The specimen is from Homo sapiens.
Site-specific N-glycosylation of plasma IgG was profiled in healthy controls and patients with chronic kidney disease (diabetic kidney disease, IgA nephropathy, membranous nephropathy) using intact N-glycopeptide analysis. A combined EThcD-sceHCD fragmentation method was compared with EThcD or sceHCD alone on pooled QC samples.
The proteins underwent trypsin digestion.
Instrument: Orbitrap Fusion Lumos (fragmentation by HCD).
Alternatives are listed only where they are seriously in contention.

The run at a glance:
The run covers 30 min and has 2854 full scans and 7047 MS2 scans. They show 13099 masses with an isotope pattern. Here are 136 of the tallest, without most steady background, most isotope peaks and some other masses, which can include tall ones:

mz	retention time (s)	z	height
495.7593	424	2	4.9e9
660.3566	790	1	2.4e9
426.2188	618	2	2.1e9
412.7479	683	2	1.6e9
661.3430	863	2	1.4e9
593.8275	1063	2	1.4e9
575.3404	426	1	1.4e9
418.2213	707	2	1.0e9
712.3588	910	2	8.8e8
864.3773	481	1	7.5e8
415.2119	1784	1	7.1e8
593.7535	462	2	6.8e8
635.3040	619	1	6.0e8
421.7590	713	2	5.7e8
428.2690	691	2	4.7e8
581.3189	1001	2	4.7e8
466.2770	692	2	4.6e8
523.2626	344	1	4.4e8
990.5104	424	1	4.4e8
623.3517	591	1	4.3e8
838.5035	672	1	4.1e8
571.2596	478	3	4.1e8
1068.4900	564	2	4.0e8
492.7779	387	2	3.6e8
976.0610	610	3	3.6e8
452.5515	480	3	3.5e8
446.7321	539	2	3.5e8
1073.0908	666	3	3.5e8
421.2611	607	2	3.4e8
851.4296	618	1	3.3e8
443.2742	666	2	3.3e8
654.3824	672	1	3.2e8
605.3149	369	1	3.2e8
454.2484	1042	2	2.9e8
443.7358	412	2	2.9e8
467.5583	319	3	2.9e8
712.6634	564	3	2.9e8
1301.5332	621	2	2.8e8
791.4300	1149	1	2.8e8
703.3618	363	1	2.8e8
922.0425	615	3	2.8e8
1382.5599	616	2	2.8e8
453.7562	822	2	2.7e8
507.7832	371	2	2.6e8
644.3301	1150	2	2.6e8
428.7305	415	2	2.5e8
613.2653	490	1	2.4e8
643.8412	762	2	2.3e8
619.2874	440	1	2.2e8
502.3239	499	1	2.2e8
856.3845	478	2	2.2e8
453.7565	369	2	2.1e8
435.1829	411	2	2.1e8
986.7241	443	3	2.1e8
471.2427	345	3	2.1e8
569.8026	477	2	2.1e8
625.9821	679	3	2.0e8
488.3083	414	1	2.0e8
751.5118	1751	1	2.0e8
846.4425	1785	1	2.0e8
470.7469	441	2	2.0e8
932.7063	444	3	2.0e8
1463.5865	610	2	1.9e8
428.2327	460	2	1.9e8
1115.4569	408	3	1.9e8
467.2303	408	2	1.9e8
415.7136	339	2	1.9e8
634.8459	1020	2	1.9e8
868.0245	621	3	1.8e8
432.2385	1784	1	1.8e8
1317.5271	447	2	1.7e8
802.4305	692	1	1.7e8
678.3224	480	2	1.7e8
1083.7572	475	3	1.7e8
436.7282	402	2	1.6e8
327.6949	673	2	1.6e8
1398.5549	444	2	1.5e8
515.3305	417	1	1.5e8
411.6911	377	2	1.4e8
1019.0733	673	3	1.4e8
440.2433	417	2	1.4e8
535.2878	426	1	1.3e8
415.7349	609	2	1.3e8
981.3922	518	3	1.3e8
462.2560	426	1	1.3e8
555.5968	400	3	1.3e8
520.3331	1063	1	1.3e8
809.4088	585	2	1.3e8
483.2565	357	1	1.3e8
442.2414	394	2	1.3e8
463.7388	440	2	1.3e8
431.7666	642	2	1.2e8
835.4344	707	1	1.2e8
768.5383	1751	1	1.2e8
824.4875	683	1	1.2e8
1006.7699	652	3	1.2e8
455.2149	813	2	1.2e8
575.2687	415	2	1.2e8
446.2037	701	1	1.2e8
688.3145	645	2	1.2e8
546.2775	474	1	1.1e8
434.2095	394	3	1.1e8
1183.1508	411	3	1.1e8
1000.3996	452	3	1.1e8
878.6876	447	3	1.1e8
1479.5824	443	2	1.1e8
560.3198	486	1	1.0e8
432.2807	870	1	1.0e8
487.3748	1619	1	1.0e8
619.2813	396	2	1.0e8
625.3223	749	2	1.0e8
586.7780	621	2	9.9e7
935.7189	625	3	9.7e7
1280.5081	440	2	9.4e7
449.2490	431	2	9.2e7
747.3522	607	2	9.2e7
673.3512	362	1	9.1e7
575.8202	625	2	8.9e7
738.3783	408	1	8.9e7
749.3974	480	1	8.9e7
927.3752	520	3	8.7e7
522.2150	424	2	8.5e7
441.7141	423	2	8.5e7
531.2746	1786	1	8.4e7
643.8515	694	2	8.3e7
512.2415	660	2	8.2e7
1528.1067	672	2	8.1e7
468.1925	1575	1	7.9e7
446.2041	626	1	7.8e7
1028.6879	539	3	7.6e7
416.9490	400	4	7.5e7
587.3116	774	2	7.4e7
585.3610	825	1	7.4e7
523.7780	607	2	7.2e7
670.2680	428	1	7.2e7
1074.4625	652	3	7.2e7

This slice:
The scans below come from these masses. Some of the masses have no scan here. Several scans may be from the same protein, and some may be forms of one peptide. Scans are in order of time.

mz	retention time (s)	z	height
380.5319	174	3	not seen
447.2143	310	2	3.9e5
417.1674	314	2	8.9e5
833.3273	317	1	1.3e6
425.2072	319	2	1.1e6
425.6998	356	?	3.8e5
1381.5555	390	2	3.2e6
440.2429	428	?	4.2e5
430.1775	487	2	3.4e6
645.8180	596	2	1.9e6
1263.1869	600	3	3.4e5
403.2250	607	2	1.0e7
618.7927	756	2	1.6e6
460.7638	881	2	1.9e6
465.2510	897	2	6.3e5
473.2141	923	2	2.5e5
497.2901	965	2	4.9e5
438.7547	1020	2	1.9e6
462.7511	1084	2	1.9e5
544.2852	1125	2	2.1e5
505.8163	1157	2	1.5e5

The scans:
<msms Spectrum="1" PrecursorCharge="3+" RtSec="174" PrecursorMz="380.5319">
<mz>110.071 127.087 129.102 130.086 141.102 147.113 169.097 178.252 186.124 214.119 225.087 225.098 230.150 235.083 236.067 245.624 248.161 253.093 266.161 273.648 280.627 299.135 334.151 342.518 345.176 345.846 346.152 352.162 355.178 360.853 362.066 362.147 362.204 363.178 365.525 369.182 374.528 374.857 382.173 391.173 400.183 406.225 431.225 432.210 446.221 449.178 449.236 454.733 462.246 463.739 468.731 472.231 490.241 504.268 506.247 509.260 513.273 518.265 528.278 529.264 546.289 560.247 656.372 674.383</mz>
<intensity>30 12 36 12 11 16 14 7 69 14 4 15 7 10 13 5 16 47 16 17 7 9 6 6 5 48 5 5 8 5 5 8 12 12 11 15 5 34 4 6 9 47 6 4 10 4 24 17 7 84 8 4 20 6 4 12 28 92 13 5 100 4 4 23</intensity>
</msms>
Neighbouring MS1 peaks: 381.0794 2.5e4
Sequence: NVDHKPSNTK, 99%
Protein: Immunoglobulin heavy constant gamma 2 (IGHG2, P01859) (or a close relative)
Ion assignments: 546.289 is y5, 463.739 is y8^2, 186.124 is a2, 253.093 is DH internal, 406.225 is y7^2, 129.102 is y1-18, 374.857 is p-17^3, 110.071 is imm H, 513.273 is y9^2, 449.236 is y4, 674.383 is y6, 454.733 is y8-18^2, 273.648 is y5^2, 248.161 is y2, 147.113 is y1, 266.161 is HK internal, 225.098 is DH-28 internal, 214.119 is b2, 528.278 is y5-18, 362.204 is y3, 130.086 is y1-17, 299.135 is PSN internal, 400.183 is PSNT internal, 230.150 is y2-18, 342.518 is y9^3, 504.268 is y9-18^2, 431.225 is y4-18, 529.264 is y5-17, 374.528 is p-18^3, 345.176 is y3-17, 352.162 is VDH internal, 656.372 is y6-18, 432.210 is y4-17, 449.178 is b4-17

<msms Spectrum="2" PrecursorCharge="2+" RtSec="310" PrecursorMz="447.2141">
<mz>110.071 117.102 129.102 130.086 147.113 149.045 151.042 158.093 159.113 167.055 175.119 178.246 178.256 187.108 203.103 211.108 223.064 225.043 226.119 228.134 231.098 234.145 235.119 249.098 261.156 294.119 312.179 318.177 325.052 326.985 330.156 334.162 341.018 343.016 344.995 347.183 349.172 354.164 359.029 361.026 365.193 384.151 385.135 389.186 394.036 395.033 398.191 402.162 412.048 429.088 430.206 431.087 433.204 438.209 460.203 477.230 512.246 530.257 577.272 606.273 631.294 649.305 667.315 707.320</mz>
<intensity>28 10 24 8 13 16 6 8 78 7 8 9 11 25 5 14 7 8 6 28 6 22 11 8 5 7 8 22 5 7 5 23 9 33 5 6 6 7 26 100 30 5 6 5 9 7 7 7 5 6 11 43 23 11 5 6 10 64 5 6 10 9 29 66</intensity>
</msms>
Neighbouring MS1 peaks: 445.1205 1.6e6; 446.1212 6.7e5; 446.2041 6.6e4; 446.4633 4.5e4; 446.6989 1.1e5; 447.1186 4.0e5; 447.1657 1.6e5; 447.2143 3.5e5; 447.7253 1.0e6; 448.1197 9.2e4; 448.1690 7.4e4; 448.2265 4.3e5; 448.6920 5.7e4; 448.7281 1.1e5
Sequence: SVTEQDSK, 99%
Protein: Immunoglobulin kappa light chain (P0DOX7) (or a close relative)
Ion assignments: 159.113 is a2, 707.320 is y6, 187.108 is b2, 129.102 is y1-18, 234.145 is y2, 147.113 is y1, 438.209 is p-18^2, 130.086 is y1-17, 354.164 is y6^2, 349.172 is y3, 477.230 is y4, 606.273 is y5, 460.203 is y4-17

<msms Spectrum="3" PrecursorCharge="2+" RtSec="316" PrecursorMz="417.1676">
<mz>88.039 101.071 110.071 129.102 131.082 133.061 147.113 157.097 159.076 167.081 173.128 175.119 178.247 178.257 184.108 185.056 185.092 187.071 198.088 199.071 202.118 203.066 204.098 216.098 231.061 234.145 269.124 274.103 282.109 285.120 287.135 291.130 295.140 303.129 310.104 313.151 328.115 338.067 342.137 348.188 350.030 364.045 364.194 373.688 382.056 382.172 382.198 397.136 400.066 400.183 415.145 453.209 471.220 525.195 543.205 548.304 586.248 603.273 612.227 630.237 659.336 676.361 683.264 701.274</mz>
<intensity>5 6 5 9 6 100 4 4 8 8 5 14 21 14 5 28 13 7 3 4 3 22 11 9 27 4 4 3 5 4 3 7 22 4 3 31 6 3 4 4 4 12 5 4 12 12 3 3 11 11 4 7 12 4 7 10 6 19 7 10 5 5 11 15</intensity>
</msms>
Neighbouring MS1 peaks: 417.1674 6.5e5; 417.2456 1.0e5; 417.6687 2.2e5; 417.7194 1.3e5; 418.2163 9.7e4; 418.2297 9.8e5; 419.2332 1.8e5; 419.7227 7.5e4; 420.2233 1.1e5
Sequence: DDPSQSAN, 99%
Protein: Immunoglobulin G-binding protein A (spa, P38507, Staphylococcus aureus), a common contaminant
Ion assignments: 133.061 is y1, 313.151 is PSQ internal, 231.061 is b2, 295.140 is PSQ-18 internal, 203.066 is a2, 603.273 is y6, 701.274 is b7, 185.092 is PS internal, 471.220 is PSQSA internal, 683.264 is b7-18, 204.098 is y2, 400.183 is PSQS internal, 630.237 is b6, 216.098 is SQ internal, 159.076 is SA internal, 167.081 is PS-18 internal, 612.227 is b6-18, 291.130 is y3, 187.071 is y2-17, 543.205 is b5, 101.071 is imm Q, 131.082 is SA-28 internal, 328.115 is b3, 586.248 is y6-17, 88.039 is a1, 285.120 is SQS-18 internal, 303.129 is SQS internal, 415.145 is b4, 157.097 is PS-28 internal, 269.124 is QSA-18 internal, 525.195 is b5-18, 310.104 is b3-18, 198.088 is SQ-18 internal, 287.135 is QSA internal, 274.103 is y3-17, 397.136 is b4-18

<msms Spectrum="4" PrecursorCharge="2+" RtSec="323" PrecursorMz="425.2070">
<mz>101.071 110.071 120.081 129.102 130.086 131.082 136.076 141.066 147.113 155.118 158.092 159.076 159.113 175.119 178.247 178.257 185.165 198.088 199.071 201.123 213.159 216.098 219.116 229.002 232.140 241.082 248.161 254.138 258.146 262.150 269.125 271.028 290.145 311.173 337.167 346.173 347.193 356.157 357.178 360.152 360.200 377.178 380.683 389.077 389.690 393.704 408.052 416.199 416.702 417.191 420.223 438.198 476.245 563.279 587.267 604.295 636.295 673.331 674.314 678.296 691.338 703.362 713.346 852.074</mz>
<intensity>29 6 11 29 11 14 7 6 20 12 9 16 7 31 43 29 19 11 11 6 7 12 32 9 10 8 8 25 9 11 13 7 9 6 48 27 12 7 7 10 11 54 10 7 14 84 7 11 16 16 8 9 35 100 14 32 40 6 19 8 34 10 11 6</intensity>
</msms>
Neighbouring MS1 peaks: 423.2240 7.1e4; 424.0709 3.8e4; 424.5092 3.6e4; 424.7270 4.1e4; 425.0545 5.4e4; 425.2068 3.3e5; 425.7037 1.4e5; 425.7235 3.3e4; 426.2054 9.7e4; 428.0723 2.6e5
Sequence: TGSADGSVR, 30%; or GTGATAESR, 30%; or other, 40%
The fragments do not clearly separate these candidates.
Protein: WD repeat-containing protein 87 (WDR87, Q6ZQQ6), if the peptide is right
Ion assignments for the first candidate: 337.167 is y7-18^2, 691.338 is y7, 175.119 is y1, 346.173 is y7^2, 674.314 is y7-17, 159.076 is b2, 131.082 is a2, 216.098 is GSA internal, 198.088 is GSA-18 internal, 416.199 is p-18^2, 158.092 is y1-17, 673.331 is y7-18, 141.066 is b2-18

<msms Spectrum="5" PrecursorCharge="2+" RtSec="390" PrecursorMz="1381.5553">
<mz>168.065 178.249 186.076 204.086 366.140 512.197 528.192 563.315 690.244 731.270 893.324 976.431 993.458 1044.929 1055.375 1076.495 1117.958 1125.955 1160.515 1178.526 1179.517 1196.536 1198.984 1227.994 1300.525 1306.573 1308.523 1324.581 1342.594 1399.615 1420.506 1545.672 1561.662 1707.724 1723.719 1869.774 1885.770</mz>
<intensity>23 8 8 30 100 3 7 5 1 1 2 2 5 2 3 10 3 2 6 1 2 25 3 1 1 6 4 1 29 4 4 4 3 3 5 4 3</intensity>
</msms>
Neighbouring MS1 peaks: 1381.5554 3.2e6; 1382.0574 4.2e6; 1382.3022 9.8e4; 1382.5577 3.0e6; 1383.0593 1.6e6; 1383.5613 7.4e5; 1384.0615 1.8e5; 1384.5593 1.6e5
Sequence: no reliable match

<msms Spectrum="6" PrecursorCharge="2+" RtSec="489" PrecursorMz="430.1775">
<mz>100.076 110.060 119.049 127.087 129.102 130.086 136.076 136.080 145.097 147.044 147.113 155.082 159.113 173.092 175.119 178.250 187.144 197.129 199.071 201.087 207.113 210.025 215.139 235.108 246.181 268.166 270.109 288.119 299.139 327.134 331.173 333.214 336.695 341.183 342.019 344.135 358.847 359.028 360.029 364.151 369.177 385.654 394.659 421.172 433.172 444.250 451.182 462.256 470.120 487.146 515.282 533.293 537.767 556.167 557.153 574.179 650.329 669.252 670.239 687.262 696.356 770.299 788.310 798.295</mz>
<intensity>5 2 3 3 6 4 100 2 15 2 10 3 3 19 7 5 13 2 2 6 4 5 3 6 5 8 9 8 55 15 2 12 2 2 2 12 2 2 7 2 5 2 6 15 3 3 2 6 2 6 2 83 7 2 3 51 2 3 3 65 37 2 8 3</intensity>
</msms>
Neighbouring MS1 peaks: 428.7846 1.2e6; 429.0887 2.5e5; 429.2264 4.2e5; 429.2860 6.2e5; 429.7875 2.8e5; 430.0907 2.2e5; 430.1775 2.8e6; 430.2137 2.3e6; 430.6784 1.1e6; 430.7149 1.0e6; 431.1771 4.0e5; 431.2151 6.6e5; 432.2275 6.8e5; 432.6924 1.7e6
Sequence: unassigned

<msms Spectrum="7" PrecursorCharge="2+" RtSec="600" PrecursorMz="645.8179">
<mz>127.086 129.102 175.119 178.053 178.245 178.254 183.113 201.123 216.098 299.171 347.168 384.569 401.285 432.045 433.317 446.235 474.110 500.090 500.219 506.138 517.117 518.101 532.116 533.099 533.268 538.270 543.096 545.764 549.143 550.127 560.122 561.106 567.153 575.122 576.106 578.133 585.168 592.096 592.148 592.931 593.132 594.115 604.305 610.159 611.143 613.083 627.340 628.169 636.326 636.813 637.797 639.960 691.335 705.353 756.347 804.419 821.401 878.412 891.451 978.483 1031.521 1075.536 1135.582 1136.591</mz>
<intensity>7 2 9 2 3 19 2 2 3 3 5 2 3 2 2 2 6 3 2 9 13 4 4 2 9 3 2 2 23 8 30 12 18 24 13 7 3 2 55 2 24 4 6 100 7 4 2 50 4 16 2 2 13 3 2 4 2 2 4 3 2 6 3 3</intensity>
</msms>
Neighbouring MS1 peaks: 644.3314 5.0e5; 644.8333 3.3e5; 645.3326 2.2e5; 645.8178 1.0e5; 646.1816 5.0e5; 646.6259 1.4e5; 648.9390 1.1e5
Sequence: QSPSSLSASVGDR, 90%
Protein: Immunoglobulin kappa variable 1-27 (IGKV1-27, A0A075B6S5) (or a close relative)
Ion assignments: 636.813 is p-18^2, 691.335 is y7, 175.119 is y1, 533.268 is y5, 604.305 is y6, 1075.536 is y11, 347.168 is y3, 804.419 is y8, 891.451 is y9, 216.098 is b2, 978.483 is y10, 538.270 is y11^2, 446.235 is y4

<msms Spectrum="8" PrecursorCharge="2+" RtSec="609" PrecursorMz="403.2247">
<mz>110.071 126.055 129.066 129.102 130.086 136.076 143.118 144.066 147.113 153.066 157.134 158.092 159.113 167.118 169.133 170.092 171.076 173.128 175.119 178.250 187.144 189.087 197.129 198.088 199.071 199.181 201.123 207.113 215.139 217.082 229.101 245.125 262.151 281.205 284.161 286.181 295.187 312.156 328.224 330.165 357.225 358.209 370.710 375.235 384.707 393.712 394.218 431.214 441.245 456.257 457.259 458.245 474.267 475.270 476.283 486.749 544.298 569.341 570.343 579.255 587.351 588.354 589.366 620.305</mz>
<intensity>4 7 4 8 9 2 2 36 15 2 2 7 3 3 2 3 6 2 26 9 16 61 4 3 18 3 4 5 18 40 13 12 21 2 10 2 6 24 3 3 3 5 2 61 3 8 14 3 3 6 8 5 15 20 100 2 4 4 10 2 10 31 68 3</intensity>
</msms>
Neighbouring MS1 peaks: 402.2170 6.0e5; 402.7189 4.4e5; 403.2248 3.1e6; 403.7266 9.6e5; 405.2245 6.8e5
Sequence: DTINKSK, 40%; or other, 60%
Protein: WD repeat-containing protein 87 (WDR87, Q6ZQQ6), if the peptide is right
Ion assignments: 476.283 is y4, 589.366 is y5, 189.087 is a2, 217.082 is b2, 312.156 is b3-18, 199.071 is b2-18, 215.139 is TI internal, 187.144 is TI-28 internal, 147.113 is y1, 394.218 is p-18^2, 130.086 is y1-17, 129.102 is y1-18, 295.187 is y5^2, 197.129 is TI-18 internal, 330.165 is b3, 286.181 is y5-18^2

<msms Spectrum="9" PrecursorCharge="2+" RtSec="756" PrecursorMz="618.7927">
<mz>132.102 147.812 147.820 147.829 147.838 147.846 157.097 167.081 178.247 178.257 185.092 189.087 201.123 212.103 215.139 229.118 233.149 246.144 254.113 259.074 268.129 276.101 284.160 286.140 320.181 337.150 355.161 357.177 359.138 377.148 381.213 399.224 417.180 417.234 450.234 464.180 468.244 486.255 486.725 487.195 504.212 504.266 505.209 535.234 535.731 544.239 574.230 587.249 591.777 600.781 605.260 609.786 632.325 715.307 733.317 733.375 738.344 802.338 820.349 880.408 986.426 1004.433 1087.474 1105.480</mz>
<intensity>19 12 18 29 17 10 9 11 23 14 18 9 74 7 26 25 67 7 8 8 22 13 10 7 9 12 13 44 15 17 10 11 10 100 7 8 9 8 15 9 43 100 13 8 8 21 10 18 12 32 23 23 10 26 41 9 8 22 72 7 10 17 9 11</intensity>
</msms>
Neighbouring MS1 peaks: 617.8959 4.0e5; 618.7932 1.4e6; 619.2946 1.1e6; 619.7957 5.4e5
Sequence: DIQM(ox)TQSPSTL, 99%
Protein: Immunoglobulin kappa light chain (P0DOX7) (or a close relative)
Ion assignments: 417.234 is y4, 504.266 is y5, 201.123 is a2, 820.349 is b7, 233.149 is y2, 357.177 is b3, 504.212 is b4, 733.317 is b6, 215.139 is y2-18, 715.307 is b6-18, 229.118 is b2, 609.786 is p-18^2, 605.260 is b5, 268.129 is PST-18 internal, 802.338 is b7-18, 132.102 is y1, 587.249 is b5-18, 185.092 is SP internal, 377.148 is QM(ox)T internal, 1004.433 is b9, 359.138 is QM(ox)T-18 internal, 276.101 is QM(ox) internal, 505.209 is QM(ox)TQ internal, 1105.480 is b10, 399.224 is y4-18, 167.081 is SP-18 internal, 986.426 is b9-18, 632.325 is y6, 157.097 is SP-28 internal, 1087.474 is b10-18, 189.087 is ST internal, 733.375 is y7, 320.181 is y3, 486.255 is y5-18, 464.180 is M(ox)TQS internal, 286.140 is PST internal, 880.408 is y8

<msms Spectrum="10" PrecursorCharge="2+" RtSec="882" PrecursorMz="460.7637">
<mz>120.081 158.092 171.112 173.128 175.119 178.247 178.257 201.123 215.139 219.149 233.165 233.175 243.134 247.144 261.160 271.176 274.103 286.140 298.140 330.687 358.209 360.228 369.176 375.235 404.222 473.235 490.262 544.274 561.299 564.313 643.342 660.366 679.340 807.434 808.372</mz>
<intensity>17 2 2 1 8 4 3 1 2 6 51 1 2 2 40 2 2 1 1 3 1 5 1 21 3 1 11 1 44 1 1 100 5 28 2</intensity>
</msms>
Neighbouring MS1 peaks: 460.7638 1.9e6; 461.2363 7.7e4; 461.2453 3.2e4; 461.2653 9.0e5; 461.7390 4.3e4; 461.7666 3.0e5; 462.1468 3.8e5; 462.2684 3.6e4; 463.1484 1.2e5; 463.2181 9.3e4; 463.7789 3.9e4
Sequence: LFVEKER, 95%
Protein: Heat shock protein HSP 90-alpha (HSP90AA1, P07900)
Ion assignments: 660.366 is y5, 233.165 is a2, 561.299 is y4, 261.160 is b2, 807.434 is y6, 120.081 is imm F, 175.119 is y1, 219.149 is FV-28 internal, 360.228 is b3, 404.222 is y6^2, 330.687 is y5^2, 158.092 is y1-17, 247.144 is FV internal, 544.274 is y4-17, 643.342 is y5-17

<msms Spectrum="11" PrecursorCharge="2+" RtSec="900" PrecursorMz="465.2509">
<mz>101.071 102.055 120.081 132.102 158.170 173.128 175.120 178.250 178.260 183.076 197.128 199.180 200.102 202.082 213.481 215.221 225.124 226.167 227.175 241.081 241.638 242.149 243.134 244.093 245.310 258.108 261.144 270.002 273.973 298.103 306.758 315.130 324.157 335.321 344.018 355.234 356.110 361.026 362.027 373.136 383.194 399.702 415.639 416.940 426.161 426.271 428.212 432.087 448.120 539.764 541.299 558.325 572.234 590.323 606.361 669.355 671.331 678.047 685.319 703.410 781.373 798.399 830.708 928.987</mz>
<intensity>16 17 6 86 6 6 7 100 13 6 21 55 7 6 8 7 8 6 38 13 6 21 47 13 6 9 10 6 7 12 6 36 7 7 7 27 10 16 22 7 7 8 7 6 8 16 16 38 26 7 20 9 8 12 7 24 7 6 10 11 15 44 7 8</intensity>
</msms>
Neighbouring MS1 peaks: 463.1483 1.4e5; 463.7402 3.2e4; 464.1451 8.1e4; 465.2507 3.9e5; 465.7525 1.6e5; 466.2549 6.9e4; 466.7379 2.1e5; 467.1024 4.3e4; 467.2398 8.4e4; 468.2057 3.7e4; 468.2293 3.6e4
Sequence: ILQADQEL, 99%
Protein: Apolipoprotein L1 (APOL1, O14791)
Ion assignments: 132.102 is y1, 199.180 is a2, 243.134 is y2-18, 798.399 is b7, 227.175 is b2, 315.130 is QAD internal, 355.234 is b3, 669.355 is b6, 541.299 is b5, 102.055 is imm E, 428.212 is LQAD internal, 426.271 is b4, 101.071 is imm Q, 781.373 is b7-17, 261.144 is y2, 685.319 is y6-18, 373.136 is DQE internal

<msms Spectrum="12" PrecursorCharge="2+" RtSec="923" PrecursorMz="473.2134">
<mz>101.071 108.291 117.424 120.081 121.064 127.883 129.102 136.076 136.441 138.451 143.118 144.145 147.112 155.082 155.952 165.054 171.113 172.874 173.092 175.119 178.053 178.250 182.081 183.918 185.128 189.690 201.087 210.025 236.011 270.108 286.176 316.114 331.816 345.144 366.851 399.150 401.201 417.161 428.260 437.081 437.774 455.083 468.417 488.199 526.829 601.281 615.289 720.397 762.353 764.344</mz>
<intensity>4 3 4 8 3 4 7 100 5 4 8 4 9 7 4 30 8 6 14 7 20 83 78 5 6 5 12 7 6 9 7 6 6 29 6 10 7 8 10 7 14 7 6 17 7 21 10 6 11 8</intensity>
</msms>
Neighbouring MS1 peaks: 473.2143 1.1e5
Sequence: AEDTAIYY, 75%; or AEDTALYY, 20%
These differ only by I and L, which have the same mass.
Protein: Immunoglobulin heavy variable 3-43D (IGHV3-43D, P0DP04) (or a close relative)
Ion assignments for the first candidate: 136.076 is imm Y, 182.081 is y1, 345.144 is y2, 601.281 is b6, 488.199 is b5, 173.092 is a2, 201.087 is b2, 399.150 is b4-18, 417.161 is b4, 764.344 is b7, 401.201 is DTAI internal, 286.176 is TAI internal, 185.128 is AI internal, 316.114 is b3

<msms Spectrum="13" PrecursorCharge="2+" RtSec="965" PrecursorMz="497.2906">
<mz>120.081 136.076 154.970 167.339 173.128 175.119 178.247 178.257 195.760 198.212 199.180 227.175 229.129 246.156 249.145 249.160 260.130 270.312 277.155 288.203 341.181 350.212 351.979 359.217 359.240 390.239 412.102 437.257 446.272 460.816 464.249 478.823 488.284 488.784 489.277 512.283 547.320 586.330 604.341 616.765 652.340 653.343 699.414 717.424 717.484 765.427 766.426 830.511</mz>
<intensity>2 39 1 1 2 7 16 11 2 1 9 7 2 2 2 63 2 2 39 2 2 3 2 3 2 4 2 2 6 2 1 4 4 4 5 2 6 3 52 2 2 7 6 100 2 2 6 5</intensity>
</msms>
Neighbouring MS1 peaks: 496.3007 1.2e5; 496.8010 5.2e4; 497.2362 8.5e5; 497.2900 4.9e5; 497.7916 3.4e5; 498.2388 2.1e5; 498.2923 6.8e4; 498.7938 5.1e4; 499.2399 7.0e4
Sequence: YLLGTSLAR, 99%
Protein: Argininosuccinate synthase (ASS1, P00966)
Ion assignments: 717.424 is y7, 249.160 is a2, 604.341 is y6, 277.155 is b2, 136.076 is imm Y, 199.180 is LL-28 internal, 175.119 is y1, 227.175 is LL internal, 699.414 is y7-18, 446.272 is y4, 547.320 is y5, 830.511 is y8, 488.784 is p-18^2 isotope, 488.284 is p-18^2, 390.239 is b3, 586.330 is y6-18, 350.212 is y7-18^2, 359.217 is y7^2, 246.156 is y2, 229.129 is y2-17, 359.240 is y3

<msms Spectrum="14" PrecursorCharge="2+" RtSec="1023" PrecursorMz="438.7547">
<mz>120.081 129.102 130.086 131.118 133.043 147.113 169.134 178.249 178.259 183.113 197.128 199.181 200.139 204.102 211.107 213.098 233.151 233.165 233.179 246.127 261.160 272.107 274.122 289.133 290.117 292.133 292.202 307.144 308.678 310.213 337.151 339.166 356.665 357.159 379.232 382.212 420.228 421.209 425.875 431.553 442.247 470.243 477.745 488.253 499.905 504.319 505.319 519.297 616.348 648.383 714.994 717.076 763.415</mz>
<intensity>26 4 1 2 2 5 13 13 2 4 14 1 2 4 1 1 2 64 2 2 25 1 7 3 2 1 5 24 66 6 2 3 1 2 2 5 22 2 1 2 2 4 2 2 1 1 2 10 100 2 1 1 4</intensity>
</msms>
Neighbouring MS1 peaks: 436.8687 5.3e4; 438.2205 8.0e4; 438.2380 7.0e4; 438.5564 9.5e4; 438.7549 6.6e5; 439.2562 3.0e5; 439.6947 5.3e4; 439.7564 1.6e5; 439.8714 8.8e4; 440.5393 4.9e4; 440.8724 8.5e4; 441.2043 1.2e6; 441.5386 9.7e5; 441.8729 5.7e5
Sequence: IFPVLC(cam)K, 99%
Protein: Pyruvate kinase PKM (PKM, P14618)
Ion assignments: 616.348 is y5, 308.678 is y5^2, 233.165 is a2, 120.081 is imm F, 261.160 is b2, 307.144 is y2, 420.228 is y3, 197.128 is PV internal, 169.134 is PV-28 internal, 519.297 is y4, 274.122 is LC(cam) internal, 310.213 is PVL internal, 147.113 is y1, 382.212 is y6^2, 129.102 is y1-18, 763.415 is y6, 470.243 is PVLC(cam) internal, 289.133 is y2-18, 290.117 is y2-17, 246.127 is LC(cam)-28 internal, 133.043 is imm C(cam), 130.086 is y1-17

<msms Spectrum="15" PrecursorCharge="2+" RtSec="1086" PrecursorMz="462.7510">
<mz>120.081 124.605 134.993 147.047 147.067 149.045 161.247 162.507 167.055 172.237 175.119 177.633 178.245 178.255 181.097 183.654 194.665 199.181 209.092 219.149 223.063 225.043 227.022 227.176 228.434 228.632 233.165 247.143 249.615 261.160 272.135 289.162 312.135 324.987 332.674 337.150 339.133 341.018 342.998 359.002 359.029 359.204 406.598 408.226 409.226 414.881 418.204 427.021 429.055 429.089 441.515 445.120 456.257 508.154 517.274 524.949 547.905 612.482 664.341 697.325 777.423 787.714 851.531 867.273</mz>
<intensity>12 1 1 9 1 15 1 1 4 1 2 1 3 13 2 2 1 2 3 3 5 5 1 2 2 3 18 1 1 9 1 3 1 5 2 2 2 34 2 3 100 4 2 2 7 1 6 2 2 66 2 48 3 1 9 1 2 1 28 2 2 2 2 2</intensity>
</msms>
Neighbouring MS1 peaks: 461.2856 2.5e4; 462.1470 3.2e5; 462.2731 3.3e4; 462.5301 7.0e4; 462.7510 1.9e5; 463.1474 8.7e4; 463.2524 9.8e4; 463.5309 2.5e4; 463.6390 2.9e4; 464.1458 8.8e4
Sequence: FLFVEGGR, 99%
Protein: Alkaline phosphatase, placental type (ALPP, P05187) (or a close relative)
Ion assignments: 664.341 is y6, 233.165 is a2, 120.081 is imm F, 261.160 is b2, 517.274 is y5, 418.204 is y4, 289.162 is y3, 777.423 is y7, 175.119 is y1, 408.226 is b3, 332.674 is y6^2, 272.135 is y3-17

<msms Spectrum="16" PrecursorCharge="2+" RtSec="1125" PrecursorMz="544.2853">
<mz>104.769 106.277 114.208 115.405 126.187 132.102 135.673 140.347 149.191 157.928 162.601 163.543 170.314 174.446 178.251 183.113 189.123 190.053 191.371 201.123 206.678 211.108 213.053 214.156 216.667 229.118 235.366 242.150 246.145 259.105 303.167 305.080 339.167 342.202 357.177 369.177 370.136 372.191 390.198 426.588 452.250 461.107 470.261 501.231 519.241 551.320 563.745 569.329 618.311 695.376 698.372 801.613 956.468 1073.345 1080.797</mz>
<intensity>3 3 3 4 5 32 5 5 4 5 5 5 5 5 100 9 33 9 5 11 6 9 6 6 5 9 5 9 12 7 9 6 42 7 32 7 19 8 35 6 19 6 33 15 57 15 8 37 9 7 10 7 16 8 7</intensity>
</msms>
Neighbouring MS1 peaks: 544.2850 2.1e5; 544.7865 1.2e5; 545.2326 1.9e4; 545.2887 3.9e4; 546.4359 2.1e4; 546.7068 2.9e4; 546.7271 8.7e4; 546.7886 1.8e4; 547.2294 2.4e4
Sequence: QLVESDINGL, 99%
Protein: Keratin, type I cuticular Ha5 (KRT35, Q92764) (or a close relative)
Ion assignments: 189.123 is y2, 470.261 is b4, 132.102 is y1, 452.250 is b4-18, 956.468 is b9, 303.167 is y3, 242.150 is b2, 618.311 is y6, 342.202 is LVE internal, 214.156 is a2

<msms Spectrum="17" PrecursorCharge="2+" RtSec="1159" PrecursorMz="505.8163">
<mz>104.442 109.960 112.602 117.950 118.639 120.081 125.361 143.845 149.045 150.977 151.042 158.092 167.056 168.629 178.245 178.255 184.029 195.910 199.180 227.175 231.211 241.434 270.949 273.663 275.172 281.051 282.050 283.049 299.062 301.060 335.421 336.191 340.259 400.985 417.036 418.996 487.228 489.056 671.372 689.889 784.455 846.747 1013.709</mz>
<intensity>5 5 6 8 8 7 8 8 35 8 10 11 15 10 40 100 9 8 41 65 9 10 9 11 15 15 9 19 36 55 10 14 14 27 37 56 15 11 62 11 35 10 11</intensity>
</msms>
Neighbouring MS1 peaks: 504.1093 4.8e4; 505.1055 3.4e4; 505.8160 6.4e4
Sequence: none found

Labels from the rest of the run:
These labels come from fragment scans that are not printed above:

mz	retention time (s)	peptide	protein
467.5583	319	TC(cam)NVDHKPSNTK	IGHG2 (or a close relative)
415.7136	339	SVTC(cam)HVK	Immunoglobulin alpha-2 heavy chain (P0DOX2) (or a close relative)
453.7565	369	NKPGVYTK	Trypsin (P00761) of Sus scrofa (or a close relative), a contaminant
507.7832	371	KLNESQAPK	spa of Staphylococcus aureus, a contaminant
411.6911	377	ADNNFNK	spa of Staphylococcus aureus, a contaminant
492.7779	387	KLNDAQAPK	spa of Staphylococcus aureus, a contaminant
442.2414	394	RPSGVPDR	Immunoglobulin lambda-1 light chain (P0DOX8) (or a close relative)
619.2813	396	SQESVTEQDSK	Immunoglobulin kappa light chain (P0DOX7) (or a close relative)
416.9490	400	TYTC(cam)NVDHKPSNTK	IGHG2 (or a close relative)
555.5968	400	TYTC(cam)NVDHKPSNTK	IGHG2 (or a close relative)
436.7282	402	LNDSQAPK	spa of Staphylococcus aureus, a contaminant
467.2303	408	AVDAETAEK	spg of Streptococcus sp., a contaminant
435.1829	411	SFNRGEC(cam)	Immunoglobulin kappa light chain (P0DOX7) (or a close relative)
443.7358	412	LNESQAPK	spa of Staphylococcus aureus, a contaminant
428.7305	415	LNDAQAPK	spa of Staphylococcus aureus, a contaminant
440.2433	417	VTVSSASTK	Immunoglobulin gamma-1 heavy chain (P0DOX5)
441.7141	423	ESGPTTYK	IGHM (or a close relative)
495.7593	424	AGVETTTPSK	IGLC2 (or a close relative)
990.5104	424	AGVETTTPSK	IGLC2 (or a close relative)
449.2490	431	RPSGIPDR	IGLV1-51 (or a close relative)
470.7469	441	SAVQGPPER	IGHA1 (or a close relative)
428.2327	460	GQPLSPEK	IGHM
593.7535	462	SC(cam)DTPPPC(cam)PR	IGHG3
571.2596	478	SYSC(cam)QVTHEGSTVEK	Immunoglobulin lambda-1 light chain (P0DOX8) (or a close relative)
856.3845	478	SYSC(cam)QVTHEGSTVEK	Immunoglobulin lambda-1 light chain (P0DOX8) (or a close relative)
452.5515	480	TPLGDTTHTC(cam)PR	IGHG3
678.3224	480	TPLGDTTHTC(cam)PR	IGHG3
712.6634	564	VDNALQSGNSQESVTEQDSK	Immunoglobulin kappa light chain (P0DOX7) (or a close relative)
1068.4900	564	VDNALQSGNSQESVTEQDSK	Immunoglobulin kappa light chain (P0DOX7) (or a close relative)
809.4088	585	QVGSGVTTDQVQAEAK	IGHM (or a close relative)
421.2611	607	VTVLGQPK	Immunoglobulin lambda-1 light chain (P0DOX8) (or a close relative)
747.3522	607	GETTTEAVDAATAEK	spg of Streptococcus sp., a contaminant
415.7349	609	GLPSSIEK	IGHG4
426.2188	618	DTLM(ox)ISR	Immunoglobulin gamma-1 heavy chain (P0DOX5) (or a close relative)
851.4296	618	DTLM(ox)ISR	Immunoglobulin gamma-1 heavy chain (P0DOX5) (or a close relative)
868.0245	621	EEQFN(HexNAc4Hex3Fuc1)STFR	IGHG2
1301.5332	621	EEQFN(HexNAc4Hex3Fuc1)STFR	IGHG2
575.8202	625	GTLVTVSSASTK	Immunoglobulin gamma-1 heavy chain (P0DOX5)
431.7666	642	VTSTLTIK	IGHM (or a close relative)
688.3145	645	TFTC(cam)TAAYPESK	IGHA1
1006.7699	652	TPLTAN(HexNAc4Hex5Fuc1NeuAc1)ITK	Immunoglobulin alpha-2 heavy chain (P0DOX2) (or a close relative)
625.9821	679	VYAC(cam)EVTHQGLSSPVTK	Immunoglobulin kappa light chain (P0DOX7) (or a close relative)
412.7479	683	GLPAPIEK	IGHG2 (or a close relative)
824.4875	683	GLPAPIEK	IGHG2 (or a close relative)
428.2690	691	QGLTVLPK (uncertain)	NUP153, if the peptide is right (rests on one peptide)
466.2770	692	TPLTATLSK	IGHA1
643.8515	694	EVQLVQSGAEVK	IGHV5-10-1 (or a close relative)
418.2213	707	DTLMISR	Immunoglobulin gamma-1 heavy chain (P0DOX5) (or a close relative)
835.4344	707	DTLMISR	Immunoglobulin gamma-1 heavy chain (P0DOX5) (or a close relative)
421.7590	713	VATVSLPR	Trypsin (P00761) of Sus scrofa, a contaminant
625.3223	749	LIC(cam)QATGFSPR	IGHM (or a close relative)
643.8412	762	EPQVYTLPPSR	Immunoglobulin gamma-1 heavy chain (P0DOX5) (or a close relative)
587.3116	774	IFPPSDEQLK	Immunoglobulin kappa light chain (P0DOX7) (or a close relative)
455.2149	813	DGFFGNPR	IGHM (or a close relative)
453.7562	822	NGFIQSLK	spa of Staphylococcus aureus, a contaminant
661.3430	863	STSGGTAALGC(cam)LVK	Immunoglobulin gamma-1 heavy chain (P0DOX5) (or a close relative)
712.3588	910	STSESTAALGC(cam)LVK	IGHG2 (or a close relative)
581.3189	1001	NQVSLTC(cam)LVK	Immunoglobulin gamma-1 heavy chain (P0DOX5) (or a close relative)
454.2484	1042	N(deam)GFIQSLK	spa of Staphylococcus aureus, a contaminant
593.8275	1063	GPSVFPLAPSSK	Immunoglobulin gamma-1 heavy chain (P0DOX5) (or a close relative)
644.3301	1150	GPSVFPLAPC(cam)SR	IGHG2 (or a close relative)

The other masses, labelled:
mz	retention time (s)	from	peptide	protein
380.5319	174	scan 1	NVDHKPSNTK	IGHG2 (or a close relative)
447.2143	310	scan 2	SVTEQDSK	Immunoglobulin kappa light chain (P0DOX7) (or a close relative)
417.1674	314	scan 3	DDPSQSAN	spa of Staphylococcus aureus, a contaminant
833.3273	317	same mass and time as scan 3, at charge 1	DDPSQSAN	spa of Staphylococcus aureus, a contaminant
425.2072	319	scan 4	TGSADGSVR (only a guess)	WDR87, if the peptide is right
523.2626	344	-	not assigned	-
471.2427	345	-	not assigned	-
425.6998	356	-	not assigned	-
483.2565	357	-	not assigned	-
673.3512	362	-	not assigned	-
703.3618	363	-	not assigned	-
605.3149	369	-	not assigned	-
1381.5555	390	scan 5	not assigned	-
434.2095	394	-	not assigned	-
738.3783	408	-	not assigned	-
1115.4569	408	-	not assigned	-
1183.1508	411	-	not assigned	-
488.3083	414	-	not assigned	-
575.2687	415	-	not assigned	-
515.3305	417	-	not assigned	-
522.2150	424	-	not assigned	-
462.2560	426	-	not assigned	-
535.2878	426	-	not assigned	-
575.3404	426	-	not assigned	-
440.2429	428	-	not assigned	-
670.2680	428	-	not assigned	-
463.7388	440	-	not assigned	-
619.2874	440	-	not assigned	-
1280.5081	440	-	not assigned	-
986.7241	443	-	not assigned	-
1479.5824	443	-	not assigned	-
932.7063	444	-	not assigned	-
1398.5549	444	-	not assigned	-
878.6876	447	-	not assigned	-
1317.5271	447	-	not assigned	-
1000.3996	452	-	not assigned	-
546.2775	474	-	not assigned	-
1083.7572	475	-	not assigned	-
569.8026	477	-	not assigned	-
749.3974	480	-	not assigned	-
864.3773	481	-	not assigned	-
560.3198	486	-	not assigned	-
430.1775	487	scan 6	not assigned	-
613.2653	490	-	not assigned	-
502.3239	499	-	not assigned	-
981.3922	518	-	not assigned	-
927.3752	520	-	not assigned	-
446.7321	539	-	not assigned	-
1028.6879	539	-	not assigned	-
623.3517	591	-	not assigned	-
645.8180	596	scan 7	QSPSSLSASVGDR	IGKV1-27 (or a close relative)
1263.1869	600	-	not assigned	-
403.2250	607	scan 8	DTINKSK (only a guess)	WDR87, if the peptide is right
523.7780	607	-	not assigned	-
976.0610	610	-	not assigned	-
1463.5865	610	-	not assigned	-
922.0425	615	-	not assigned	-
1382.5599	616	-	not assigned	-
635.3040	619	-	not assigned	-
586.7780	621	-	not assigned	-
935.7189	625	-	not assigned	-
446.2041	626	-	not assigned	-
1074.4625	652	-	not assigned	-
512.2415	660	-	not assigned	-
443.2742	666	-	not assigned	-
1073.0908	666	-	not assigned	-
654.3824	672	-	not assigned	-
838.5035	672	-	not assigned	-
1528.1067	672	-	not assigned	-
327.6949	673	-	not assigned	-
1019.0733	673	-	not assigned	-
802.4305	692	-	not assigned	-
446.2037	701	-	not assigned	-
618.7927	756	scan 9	DIQM(ox)TQSPSTL	Immunoglobulin kappa light chain (P0DOX7) (or a close relative)
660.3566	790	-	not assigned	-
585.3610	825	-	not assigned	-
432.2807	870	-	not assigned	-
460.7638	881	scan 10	LFVEKER	HSP90AA1
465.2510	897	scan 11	ILQADQEL	APOL1
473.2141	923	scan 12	AEDTAIYY (I or L uncertain)	IGHV3-43D (or a close relative)
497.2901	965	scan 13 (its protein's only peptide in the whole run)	YLLGTSLAR	ASS1 (rests on one peptide)
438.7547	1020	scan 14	IFPVLC(cam)K	PKM
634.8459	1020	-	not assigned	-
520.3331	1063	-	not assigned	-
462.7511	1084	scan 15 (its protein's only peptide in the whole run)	FLFVEGGR	ALPP (or a close relative) (rests on one peptide)
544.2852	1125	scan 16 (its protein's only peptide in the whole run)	QLVESDINGL	KRT35 (or a close relative) (rests on one peptide)
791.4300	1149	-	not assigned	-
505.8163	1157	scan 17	not assigned	-
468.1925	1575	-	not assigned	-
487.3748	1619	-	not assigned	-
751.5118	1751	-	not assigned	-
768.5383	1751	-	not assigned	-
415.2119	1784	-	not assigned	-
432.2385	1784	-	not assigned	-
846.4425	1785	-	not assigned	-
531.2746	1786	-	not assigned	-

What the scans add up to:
- Scans 2 and 9: 2 peptides of Immunoglobulin kappa light chain (P0DOX7). These scans cover residues 1-11 and 162-169 of its 214 residues. Each could also come from a close relative.